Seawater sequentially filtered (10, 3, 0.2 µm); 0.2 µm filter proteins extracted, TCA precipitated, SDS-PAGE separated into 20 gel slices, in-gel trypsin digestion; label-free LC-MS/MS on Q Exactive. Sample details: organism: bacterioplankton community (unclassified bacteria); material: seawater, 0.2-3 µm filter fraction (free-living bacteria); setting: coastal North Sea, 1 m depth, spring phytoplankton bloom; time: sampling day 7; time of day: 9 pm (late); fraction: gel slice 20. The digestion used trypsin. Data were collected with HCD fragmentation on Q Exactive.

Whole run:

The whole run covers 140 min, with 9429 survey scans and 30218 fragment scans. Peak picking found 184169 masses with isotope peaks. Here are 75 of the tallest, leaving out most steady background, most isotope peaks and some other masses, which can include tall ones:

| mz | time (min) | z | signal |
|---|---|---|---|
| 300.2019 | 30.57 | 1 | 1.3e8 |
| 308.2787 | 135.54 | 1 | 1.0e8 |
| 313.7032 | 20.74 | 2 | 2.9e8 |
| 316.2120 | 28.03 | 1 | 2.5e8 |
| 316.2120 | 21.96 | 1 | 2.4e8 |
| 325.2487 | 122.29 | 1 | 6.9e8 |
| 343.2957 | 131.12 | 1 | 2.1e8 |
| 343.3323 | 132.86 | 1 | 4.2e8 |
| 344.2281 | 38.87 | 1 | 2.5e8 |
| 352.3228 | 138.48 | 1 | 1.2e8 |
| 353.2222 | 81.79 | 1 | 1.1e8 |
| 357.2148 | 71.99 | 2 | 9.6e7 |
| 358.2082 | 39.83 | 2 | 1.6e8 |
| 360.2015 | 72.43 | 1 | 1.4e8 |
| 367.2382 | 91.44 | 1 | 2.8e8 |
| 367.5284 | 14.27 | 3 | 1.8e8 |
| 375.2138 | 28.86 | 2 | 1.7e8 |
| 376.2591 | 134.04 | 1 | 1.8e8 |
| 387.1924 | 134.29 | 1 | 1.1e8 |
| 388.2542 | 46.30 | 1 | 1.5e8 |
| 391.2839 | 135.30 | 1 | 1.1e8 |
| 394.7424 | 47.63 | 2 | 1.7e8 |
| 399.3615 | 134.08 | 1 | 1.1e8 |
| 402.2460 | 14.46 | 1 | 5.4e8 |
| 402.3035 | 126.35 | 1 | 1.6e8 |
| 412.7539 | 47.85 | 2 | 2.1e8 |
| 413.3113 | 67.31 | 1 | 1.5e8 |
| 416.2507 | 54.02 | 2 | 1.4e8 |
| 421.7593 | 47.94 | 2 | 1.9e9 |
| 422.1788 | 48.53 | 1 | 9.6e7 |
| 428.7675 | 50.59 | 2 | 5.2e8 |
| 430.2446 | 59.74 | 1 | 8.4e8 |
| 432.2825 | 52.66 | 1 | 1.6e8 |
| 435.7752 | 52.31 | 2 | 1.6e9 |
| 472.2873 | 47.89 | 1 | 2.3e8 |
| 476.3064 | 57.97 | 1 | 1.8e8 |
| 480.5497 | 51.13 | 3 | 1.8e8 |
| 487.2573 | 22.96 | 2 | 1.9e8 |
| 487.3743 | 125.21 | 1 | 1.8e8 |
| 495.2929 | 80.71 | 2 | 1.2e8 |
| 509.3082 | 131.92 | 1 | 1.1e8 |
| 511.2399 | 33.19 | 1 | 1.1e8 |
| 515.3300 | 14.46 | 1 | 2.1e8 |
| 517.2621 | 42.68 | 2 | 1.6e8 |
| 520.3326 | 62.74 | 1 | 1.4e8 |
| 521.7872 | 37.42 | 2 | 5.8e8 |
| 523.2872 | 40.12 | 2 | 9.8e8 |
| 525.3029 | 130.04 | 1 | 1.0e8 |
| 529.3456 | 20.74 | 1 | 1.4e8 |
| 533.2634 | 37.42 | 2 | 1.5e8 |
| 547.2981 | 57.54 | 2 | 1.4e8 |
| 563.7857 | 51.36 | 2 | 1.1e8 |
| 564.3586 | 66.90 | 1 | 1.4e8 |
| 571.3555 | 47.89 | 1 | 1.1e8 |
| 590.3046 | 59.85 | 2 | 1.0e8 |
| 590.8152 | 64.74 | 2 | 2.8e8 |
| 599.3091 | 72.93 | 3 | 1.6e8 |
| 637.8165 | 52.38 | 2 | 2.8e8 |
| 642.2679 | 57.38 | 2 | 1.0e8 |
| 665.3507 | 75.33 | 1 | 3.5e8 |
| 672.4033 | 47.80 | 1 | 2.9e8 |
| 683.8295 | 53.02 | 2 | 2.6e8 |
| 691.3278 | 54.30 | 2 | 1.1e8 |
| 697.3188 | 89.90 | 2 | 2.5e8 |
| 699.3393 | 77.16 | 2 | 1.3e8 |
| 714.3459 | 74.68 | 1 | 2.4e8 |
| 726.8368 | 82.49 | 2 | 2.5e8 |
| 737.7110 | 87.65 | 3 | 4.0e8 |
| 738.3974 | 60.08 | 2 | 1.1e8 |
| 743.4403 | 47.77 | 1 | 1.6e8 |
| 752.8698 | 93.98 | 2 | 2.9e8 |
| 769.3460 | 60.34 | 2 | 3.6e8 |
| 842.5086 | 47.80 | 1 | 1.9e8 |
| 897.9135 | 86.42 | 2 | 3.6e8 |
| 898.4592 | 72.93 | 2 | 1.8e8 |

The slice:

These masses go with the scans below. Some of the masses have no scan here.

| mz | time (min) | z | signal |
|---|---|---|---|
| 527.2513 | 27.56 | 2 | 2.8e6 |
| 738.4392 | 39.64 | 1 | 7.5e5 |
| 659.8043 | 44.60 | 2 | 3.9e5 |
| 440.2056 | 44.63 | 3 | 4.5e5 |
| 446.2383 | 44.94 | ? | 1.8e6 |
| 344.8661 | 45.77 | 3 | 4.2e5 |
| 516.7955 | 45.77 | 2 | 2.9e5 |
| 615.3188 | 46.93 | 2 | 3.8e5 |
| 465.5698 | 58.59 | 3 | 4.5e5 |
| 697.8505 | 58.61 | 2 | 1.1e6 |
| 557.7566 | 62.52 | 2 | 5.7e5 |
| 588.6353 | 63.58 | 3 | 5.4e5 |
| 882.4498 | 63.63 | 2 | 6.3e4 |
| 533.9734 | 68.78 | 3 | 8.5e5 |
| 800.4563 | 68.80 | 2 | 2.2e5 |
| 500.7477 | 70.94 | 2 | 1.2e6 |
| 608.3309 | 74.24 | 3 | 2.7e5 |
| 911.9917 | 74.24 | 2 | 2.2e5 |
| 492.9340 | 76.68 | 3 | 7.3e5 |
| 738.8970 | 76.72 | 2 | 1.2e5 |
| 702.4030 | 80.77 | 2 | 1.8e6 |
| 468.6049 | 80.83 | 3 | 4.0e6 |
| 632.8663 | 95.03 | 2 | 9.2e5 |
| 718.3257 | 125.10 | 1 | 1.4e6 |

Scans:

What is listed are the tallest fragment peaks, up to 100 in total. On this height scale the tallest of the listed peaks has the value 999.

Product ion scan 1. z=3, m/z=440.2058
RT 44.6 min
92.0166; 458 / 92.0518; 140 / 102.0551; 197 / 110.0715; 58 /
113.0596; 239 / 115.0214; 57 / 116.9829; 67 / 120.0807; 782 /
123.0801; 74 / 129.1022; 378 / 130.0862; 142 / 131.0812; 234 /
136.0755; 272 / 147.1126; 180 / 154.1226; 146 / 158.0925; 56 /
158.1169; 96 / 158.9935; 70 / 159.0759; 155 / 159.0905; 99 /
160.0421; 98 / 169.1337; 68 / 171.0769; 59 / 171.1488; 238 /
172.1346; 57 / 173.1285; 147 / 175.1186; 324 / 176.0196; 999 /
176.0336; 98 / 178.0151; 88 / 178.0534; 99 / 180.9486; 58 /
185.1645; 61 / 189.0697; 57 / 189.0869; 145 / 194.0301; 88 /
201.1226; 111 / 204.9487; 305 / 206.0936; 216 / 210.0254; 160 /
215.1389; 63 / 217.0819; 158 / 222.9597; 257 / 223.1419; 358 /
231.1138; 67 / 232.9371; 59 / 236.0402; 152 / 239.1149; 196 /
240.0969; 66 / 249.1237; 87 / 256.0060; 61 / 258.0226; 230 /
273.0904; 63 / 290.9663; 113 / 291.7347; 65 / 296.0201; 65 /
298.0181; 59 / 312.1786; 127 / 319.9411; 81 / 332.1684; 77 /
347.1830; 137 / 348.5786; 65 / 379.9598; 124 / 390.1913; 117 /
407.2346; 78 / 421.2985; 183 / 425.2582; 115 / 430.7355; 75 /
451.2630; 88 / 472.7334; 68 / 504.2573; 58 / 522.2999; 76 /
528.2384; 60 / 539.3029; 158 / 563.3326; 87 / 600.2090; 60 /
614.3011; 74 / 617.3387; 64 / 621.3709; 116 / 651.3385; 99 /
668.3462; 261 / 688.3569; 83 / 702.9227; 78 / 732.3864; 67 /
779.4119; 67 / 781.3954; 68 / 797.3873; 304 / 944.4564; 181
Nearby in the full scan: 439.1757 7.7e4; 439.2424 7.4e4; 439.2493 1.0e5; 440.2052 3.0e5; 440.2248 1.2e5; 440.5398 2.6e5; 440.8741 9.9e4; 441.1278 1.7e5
Top hit: ASSEFEENLHR
P(correct): 99%
Assigned peaks: {"175.1186": "y(1)", "312.1786": "y(2)", "425.2582": "y(3)", "539.3029": "y(4)", "668.3462": "y(5)", "797.3873": "y(6)", "944.4564": "y(7)", "472.7334": "y(7)^2", "159.0759": "b(2)", "158.0925": "y(1)-NH3", "390.1913": "y(6)-H2O^2", "131.0812": "a(2)", "102.0551": "immonium E", "110.0715": "immonium H", "120.0807": "immonium F"}

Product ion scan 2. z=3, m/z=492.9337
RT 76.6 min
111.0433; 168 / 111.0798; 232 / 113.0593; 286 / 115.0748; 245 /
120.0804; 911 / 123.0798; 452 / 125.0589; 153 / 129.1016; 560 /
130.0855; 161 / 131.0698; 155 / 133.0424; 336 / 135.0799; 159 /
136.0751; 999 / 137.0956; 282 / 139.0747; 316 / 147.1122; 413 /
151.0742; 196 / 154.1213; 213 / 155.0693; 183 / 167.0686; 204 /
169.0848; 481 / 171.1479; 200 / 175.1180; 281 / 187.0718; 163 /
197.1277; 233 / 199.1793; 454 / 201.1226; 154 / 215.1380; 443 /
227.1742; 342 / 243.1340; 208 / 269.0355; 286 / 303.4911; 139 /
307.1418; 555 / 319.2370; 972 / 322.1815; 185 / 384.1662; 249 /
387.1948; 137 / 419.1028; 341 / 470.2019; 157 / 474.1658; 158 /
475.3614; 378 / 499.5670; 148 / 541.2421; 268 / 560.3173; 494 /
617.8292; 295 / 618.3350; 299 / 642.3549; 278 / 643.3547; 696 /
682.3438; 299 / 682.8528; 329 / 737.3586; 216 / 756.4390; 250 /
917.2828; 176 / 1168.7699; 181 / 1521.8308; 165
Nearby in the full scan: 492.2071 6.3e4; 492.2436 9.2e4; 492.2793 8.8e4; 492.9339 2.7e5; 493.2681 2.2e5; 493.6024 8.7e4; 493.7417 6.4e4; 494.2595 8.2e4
Top hit: LEDLRIPVAYC(cam)K
P(correct): 99%
Assigned peaks: {"147.1122": "y(1)", "307.1418": "y(2)", "470.2019": "y(3)", "541.2421": "y(4)", "737.3586": "y(6)", "560.3173": "y(9)^2", "617.8292": "y(10)^2", "682.3438": "y(11)^2", "243.1340": "b(2)", "129.1016": "y(1)-H2O", "130.0855": "y(1)-NH3", "215.1380": "a(2)", "133.0424": "immonium C(cam)", "136.0751": "immonium Y", "618.3350": "y(10)^2 isotope"}

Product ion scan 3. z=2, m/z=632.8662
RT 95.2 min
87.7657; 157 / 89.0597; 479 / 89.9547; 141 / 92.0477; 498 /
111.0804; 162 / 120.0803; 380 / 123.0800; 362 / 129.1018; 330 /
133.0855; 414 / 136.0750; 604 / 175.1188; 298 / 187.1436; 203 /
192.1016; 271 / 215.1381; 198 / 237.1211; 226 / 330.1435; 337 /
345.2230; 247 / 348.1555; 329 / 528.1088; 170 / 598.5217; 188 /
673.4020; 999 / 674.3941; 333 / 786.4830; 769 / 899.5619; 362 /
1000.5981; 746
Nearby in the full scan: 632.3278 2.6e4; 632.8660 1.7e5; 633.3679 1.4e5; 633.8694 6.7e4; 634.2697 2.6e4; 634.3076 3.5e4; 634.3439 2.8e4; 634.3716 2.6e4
Top hit: YTTLISQLGLR
P(correct): 99%
Assigned peaks: {"175.1188": "y(1)", "345.2230": "y(3)", "673.4020": "y(6)", "786.4830": "y(7)", "899.5619": "y(8)", "1000.5981": "y(9)", "348.1555": "b(3)-H2O", "237.1211": "a(2)", "187.1436": "int(TL-CO)", "215.1381": "int(TL)", "136.0750": "immonium Y"}

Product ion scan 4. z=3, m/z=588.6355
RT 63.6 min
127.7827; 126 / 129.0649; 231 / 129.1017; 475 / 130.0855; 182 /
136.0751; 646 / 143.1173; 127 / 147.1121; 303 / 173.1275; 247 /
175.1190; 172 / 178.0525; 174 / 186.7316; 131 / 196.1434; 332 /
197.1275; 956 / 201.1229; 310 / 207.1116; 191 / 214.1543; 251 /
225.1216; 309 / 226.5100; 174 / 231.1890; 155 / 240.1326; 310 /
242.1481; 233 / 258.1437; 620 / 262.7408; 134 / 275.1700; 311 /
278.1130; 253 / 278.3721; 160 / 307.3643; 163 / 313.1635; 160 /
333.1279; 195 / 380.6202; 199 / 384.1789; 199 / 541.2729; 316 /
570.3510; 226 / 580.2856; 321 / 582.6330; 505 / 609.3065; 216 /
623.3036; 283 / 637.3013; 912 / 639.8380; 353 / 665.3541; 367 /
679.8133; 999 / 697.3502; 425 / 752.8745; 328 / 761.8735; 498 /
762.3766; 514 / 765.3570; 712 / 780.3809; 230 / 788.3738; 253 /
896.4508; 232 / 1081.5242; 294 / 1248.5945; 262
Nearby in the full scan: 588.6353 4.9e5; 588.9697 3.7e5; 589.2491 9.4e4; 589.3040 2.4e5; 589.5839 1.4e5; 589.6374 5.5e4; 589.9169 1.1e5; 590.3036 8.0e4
Top hit: QLEDGRTLADYNIQK
P(correct): 98%
Assigned peaks: {"147.1121": "y(1)", "275.1700": "y(2)", "665.3541": "y(5)", "780.3809": "y(6)", "639.8380": "y(11)^2", "697.3502": "y(12)^2", "761.8735": "y(13)^2", "242.1481": "b(2)", "129.1017": "y(1)-H2O", "130.0855": "y(1)-NH3", "258.1437": "y(2)-NH3", "762.3766": "y(6)-H2O", "752.8745": "y(13)-H2O^2", "225.1216": "b(2)-NH3", "896.4508": "b(8)-NH3", "1081.5242": "b(10)-H2O", "679.8133": "b(12)-H2O^2", "214.1543": "a(2)", "582.6330": "prec-H2O^3", "278.1130": "int(YN)", "136.0751": "immonium Y"}

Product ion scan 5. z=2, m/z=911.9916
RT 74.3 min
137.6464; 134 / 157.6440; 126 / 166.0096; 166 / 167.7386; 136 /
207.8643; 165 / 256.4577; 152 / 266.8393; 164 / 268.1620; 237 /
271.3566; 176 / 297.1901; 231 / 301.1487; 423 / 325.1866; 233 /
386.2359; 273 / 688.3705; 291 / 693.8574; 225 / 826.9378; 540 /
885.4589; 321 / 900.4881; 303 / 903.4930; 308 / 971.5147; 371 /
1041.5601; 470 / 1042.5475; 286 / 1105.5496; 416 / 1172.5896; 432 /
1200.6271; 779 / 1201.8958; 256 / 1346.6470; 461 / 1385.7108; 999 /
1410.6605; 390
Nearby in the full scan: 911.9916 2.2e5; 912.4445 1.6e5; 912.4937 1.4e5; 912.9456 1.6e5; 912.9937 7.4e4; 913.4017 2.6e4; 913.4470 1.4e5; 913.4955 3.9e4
Top hit: IGPGIGQGTAAGQAVEGIAR
P(correct): 90%
Assigned peaks: {"900.4881": "y(9)", "971.5147": "y(10)", "1042.5475": "y(11)", "1200.6271": "y(13)", "1385.7108": "y(15)", "826.9378": "y(18)^2", "268.1620": "b(3)", "325.1866": "b(4)", "297.1901": "a(4)", "301.1487": "int(GTAA)"}

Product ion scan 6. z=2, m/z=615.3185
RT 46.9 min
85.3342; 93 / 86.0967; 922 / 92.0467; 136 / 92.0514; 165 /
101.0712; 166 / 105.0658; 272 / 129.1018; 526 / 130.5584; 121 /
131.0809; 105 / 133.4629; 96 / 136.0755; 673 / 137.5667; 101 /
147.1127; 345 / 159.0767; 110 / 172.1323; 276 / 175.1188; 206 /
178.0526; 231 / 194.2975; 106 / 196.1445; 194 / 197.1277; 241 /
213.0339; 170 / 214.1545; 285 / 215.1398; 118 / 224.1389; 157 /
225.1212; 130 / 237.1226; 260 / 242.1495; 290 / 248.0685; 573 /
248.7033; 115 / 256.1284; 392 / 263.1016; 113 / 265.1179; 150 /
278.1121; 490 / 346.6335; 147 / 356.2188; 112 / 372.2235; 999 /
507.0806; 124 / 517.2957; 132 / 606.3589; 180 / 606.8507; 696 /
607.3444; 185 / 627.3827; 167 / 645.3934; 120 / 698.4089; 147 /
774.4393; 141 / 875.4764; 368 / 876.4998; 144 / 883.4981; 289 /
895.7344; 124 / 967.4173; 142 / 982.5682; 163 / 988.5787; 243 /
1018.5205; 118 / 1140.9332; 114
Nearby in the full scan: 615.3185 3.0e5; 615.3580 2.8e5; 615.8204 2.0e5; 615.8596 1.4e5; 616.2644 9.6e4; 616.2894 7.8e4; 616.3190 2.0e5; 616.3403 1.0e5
Top hit: SC(cam)VANAAALPGAK
P(correct): 99%
Assigned peaks: {"147.1127": "y(1)", "372.2235": "y(4)", "627.3827": "y(7)", "883.4981": "y(10)", "982.5682": "y(11)", "248.0685": "b(2)", "129.1018": "y(1)-H2O", "86.0967": "immonium L/I"}

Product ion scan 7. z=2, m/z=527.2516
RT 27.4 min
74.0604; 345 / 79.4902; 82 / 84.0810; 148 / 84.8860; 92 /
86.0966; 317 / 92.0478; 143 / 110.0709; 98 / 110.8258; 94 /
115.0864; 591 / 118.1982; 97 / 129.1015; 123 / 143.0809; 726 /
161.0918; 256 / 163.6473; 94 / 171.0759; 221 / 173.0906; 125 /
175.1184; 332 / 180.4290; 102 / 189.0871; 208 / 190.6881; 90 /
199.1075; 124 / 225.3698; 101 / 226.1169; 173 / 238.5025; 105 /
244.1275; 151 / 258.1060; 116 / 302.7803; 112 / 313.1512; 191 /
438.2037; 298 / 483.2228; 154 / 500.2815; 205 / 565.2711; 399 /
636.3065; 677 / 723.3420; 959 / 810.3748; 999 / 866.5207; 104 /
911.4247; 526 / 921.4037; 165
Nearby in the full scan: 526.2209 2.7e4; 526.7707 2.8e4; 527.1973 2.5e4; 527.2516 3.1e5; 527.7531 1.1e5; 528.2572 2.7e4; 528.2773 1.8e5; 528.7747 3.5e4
Top hit: AATSSANFER
P(correct): 99%
Assigned peaks: {"175.1184": "y(1)", "565.2711": "y(4)", "636.3065": "y(5)", "723.3420": "y(6)", "810.3748": "y(7)", "911.4247": "y(8)", "143.0809": "b(2)", "244.1275": "b(3)", "483.2228": "y(9)-NH3^2", "226.1169": "b(3)-H2O", "313.1512": "b(4)-H2O", "115.0864": "a(2)", "161.0918": "int(TS-CO)", "171.0759": "int(TS-H2O)", "173.0906": "int(AT)", "189.0871": "int(TS)", "74.0604": "immonium T"}

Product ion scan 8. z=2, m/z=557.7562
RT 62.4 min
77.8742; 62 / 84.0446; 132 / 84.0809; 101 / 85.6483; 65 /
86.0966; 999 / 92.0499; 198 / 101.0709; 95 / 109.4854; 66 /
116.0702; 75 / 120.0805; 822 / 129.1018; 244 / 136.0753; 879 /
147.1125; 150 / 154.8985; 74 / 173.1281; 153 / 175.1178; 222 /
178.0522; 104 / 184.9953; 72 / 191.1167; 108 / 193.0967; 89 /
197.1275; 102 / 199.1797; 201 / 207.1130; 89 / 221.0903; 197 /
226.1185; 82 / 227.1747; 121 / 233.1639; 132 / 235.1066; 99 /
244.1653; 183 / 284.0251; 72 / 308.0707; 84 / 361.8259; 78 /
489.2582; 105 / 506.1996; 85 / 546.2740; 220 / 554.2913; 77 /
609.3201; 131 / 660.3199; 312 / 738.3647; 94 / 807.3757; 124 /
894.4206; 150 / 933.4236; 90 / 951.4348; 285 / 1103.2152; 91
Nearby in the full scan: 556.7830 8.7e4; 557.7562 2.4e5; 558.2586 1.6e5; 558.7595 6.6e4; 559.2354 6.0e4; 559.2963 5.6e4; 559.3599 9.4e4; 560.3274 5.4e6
Top hit: YGSFNGGAWR
P(correct): 99%
Assigned peaks: {"175.1178": "y(1)", "489.2582": "y(4)", "546.2740": "y(5)", "660.3199": "y(6)", "807.3757": "y(7)", "894.4206": "y(8)", "951.4348": "y(9)", "221.0903": "b(2)", "933.4236": "y(9)-H2O", "193.0967": "a(2)", "207.1130": "int(SF-CO)", "235.1066": "int(SF)", "120.0805": "immonium F", "136.0753": "immonium Y"}

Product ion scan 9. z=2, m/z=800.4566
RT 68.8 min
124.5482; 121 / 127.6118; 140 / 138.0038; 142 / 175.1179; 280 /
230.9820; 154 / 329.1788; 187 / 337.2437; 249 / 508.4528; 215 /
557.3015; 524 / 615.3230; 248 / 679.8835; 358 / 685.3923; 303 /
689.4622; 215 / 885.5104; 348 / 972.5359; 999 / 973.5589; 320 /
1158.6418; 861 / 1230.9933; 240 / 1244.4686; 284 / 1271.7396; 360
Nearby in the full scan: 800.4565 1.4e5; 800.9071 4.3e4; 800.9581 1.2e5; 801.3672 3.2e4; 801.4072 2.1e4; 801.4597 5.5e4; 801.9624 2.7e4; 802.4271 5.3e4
Top hit: AAVSLSVSTVKPLGDR
P(correct): 99%
Assigned peaks: {"175.1179": "y(1)", "557.3015": "y(5)", "685.3923": "y(6)", "885.5104": "y(8)", "972.5359": "y(9)", "1158.6418": "y(11)", "1271.7396": "y(12)", "679.8835": "y(13)^2", "329.1788": "b(4)"}

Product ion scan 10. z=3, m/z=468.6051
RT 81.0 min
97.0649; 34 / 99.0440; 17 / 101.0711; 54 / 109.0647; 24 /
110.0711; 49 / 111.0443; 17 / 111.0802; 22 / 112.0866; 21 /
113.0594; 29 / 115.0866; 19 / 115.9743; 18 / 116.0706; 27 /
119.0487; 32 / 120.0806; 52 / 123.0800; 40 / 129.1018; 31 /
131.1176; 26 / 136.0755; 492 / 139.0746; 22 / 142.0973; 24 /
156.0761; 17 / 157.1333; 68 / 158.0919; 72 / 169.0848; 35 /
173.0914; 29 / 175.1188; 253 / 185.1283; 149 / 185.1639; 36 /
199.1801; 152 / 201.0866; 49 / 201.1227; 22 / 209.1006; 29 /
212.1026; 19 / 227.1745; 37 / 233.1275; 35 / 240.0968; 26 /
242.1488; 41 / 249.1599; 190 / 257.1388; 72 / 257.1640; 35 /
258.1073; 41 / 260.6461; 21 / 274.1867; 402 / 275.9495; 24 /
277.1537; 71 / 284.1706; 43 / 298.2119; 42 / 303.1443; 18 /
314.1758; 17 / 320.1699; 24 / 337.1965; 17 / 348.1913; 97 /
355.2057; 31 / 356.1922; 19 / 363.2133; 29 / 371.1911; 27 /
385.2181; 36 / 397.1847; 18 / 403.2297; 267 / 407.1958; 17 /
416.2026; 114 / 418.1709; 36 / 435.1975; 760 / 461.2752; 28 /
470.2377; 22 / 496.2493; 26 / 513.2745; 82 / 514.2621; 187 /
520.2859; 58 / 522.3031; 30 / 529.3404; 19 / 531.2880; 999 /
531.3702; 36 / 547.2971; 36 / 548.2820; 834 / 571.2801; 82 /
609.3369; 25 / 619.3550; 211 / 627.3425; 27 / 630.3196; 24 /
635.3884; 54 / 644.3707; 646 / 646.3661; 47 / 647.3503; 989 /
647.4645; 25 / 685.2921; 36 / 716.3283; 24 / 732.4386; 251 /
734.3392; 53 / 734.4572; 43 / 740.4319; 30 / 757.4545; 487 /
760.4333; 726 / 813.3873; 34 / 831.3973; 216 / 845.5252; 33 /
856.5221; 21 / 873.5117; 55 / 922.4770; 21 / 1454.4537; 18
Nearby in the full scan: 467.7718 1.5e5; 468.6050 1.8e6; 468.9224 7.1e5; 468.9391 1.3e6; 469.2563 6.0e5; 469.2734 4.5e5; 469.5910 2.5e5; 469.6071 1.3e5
Top hit: RYDIVLIQEVR
P(correct): 99%
Assigned peaks: {"175.1188": "y(1)", "274.1867": "y(2)", "403.2297": "y(3)", "531.2880": "y(4)", "644.3707": "y(5)", "757.4545": "y(6)", "856.5221": "y(7)", "320.1699": "b(2)", "435.1975": "b(3)", "548.2820": "b(4)", "647.3503": "b(5)", "760.4333": "b(6)", "873.5117": "b(7)", "158.0919": "y(1)-NH3", "385.2181": "y(3)-H2O", "513.2745": "y(4)-H2O", "514.2621": "y(4)-NH3", "257.1388": "y(4)-H2O^2", "627.3425": "y(5)-NH3", "314.1758": "y(5)-NH3^2", "740.4319": "y(6)-NH3", "303.1443": "b(2)-NH3", "418.1709": "b(3)-NH3", "630.3196": "b(5)-NH3", "520.2859": "a(4)", "619.3550": "a(5)", "732.4386": "a(6)", "845.5252": "a(7)", "199.1801": "int(LI-CO)", "227.1745": "int(LI)", "240.0968": "int(QE-H2O)", "242.1488": "int(IQ)", "258.1073": "int(QE)", "371.1911": "int(IQE)", "101.0711": "immonium Q", "112.0866": "immonium R-NH3", "136.0755": "immonium Y"}

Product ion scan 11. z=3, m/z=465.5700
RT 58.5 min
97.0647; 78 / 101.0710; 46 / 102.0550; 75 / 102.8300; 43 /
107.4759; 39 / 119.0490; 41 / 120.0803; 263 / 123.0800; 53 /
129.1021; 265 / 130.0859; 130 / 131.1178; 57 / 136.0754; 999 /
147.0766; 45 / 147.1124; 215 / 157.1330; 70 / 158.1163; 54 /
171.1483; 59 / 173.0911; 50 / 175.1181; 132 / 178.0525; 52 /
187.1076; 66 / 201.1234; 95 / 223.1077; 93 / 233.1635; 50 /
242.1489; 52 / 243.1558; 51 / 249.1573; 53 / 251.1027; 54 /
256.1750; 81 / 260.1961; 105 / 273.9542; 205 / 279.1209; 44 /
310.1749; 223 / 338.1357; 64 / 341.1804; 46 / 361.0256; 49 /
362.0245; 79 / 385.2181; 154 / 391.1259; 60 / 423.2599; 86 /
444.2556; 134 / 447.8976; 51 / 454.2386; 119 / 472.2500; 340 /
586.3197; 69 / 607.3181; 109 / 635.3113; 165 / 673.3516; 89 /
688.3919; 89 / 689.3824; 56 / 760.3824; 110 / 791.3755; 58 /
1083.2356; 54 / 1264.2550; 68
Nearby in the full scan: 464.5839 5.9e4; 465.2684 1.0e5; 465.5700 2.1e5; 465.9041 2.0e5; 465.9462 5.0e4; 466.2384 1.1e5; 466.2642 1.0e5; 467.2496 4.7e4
Top hit: RVESYSSYIYK
P(correct): 99%
Assigned peaks: {"147.1124": "y(1)", "310.1749": "y(2)", "423.2599": "y(3)", "586.3197": "y(4)", "673.3516": "y(5)", "760.3824": "y(6)", "256.1750": "b(2)", "385.2181": "b(3)", "472.2500": "b(4)", "635.3113": "b(5)", "129.1021": "y(1)-H2O", "130.0859": "y(1)-NH3", "147.0766": "y(2)-NH3^2", "120.0803": "b(2)-NH3^2", "454.2386": "b(4)-H2O", "444.2556": "a(4)", "607.3181": "a(5)", "223.1077": "int(SY-CO)", "251.1027": "int(SY)", "338.1357": "int(SYS)", "102.0550": "immonium E", "136.0754": "immonium Y"}

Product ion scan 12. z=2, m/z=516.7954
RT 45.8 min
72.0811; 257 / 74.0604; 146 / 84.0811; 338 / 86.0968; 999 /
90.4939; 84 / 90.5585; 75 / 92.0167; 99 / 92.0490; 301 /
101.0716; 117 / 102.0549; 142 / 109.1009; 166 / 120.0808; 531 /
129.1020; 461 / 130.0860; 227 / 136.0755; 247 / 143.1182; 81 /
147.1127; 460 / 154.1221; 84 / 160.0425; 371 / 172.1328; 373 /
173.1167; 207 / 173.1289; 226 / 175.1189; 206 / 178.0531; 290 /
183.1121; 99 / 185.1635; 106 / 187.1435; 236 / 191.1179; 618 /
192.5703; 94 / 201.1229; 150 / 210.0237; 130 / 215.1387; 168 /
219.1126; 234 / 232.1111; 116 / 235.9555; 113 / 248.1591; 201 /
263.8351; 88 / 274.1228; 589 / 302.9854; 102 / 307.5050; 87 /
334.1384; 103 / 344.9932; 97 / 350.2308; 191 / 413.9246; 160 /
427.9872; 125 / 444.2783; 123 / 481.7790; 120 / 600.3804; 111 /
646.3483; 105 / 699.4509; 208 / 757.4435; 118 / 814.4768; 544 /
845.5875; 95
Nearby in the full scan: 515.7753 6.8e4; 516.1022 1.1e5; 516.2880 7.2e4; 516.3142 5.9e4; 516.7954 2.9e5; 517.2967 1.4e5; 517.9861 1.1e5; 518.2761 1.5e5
Top hit: AFDVRPVTK
P(correct): 99%
Assigned peaks: {"147.1127": "y(1)", "248.1591": "y(2)", "444.2783": "y(4)", "600.3804": "y(5)", "699.4509": "y(6)", "350.2308": "y(6)^2", "814.4768": "y(7)", "219.1126": "b(2)", "334.1384": "b(3)", "129.1020": "y(1)-H2O", "130.0860": "y(1)-NH3", "191.1179": "a(2)", "72.0811": "immonium V", "74.0604": "immonium T", "84.0811": "immonium K-NH3", "120.0808": "immonium F"}

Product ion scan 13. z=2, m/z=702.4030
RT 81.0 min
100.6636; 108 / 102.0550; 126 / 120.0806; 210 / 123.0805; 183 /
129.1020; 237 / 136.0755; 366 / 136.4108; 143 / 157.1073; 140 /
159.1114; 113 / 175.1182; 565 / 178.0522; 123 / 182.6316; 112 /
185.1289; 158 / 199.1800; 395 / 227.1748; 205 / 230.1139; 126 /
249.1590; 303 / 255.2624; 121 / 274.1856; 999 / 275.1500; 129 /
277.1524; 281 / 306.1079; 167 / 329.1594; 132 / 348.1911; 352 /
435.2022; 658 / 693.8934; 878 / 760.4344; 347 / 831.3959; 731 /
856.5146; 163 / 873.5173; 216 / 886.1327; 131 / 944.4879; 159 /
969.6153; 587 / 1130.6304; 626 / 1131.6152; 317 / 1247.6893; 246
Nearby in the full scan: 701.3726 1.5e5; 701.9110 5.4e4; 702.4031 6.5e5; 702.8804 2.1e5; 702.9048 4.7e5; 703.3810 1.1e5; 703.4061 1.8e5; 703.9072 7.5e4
The same neutral mass as scan 10, in a different charge state and at about the same time. The peaks in common include that scan's b(3), b(6), b(7), y(1), y(2) and y(7).
Top hit: RYDIVLIQEVR
P(correct): 99%
Assigned peaks: {"175.1182": "y(1)", "274.1856": "y(2)", "856.5146": "y(7)", "969.6153": "y(8)", "1247.6893": "y(10)", "435.2022": "b(3)", "760.4344": "b(6)", "873.5173": "b(7)", "1130.6304": "b(9)", "157.1073": "y(1)-H2O", "693.8934": "prec-NH3^2", "199.1800": "int(LI-CO)", "227.1748": "int(LI)", "102.0550": "immonium E", "136.0755": "immonium Y"}

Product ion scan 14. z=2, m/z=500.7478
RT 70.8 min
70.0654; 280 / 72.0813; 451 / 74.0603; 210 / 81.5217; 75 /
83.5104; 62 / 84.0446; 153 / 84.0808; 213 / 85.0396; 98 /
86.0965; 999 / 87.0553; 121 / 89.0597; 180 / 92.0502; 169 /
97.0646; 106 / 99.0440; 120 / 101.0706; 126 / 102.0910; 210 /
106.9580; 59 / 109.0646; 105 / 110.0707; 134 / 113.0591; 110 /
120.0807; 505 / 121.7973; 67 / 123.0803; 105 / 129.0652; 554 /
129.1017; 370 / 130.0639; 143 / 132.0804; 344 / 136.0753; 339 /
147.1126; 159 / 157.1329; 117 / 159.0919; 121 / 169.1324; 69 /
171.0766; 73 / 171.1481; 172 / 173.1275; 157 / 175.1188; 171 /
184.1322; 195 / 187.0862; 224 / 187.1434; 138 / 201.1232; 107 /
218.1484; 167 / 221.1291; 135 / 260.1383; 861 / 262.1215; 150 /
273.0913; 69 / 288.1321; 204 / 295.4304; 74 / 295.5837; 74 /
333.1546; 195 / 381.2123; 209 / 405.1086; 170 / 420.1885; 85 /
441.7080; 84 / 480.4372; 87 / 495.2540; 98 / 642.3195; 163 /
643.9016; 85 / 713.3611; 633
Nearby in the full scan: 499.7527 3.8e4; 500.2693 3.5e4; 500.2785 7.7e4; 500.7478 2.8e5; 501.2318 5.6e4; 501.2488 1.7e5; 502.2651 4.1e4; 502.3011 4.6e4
Top hit: TWAFNYAK
P(correct): 99%
Assigned peaks: {"147.1126": "y(1)", "218.1484": "y(2)", "381.2123": "y(3)", "495.2540": "y(4)", "642.3195": "y(5)", "713.3611": "y(6)", "288.1321": "b(2)", "129.1017": "y(1)-H2O", "201.1232": "y(2)-NH3", "441.7080": "y(7)-NH3^2", "74.0603": "a(1)", "260.1383": "a(2)", "333.1546": "int(AFN)", "84.0808": "immonium K-NH3", "87.0553": "immonium N", "120.0807": "immonium F", "136.0753": "immonium Y", "159.0919": "immonium W"}

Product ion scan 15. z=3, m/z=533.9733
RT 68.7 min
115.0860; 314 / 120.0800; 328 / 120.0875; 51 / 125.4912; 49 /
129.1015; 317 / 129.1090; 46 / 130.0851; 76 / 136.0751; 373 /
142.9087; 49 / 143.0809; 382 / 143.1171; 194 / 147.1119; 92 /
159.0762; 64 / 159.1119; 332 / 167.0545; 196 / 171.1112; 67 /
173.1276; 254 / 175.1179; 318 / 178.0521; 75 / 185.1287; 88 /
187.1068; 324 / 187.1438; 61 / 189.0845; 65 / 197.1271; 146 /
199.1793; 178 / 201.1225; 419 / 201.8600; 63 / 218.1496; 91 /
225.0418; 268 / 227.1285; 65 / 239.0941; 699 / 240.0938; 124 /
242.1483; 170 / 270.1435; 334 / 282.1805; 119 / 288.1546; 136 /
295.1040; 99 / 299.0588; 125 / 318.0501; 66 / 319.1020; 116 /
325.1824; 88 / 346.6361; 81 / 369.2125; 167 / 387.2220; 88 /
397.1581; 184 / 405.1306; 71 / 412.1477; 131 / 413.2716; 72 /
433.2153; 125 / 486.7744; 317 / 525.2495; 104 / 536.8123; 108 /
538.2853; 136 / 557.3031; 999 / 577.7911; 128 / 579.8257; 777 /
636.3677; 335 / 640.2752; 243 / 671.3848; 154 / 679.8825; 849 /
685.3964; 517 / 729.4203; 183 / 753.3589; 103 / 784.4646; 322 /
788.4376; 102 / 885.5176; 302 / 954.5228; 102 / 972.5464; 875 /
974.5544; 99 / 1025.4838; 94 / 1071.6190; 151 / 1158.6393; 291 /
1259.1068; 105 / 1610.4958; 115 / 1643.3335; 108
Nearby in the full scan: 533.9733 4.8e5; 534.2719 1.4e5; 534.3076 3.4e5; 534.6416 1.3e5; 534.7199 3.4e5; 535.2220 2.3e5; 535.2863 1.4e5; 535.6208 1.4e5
The same neutral mass as scan 9, at another charge and at about the same time. The peaks in common include that scan's y(1), y(5), y(6), y(8), y(9), y(11) and y(13)^2.
Top hit: AAVSLSVSTVKPLGDR
P(correct): 99%
Assigned peaks: {"175.1179": "y(1)", "557.3031": "y(5)", "685.3964": "y(6)", "784.4646": "y(7)", "885.5176": "y(8)", "972.5464": "y(9)", "486.7744": "y(9)^2", "1071.6190": "y(10)", "1158.6393": "y(11)", "579.8257": "y(11)^2", "636.3677": "y(12)^2", "679.8825": "y(13)^2", "729.4203": "y(14)^2", "143.0809": "b(2)", "242.1483": "b(3)", "954.5228": "y(9)-H2O", "115.0860": "a(2)", "143.1171": "int(AV-CO)", "159.1119": "int(VS-CO)", "171.1112": "int(AV)", "173.1276": "int(SL-CO)", "187.1068": "int(VS)", "189.0845": "int(ST)", "201.1225": "int(SL)", "270.1435": "int(SLS-H2O)", "288.1546": "int(SLS)", "387.2220": "int(VSLS)"}

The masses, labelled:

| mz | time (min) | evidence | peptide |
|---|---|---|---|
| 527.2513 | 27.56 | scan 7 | AATSSANFER |
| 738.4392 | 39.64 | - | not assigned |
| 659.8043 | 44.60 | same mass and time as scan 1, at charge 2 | ASSEFEENLHR |
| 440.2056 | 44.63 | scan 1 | ASSEFEENLHR |
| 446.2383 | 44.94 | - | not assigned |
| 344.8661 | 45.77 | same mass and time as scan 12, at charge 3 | AFDVRPVTK |
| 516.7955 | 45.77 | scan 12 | AFDVRPVTK |
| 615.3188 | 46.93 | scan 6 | SC(cam)VANAAALPGAK |
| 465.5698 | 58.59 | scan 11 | RVESYSSYIYK |
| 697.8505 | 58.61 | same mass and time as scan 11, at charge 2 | RVESYSSYIYK |
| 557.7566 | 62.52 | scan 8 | YGSFNGGAWR |
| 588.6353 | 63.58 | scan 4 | QLEDGRTLADYNIQK |
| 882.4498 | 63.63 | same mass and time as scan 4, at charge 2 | QLEDGRTLADYNIQK |
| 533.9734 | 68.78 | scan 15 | AAVSLSVSTVKPLGDR |
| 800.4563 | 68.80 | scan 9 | AAVSLSVSTVKPLGDR |
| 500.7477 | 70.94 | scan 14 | TWAFNYAK |
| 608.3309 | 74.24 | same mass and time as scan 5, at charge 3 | IGPGIGQGTAAGQAVEGIAR |
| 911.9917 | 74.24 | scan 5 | IGPGIGQGTAAGQAVEGIAR |
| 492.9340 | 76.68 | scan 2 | LEDLRIPVAYC(cam)K |
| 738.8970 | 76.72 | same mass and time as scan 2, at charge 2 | LEDLRIPVAYC(cam)K |
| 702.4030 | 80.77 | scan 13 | RYDIVLIQEVR |
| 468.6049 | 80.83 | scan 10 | RYDIVLIQEVR |
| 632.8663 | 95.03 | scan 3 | YTTLISQLGLR |
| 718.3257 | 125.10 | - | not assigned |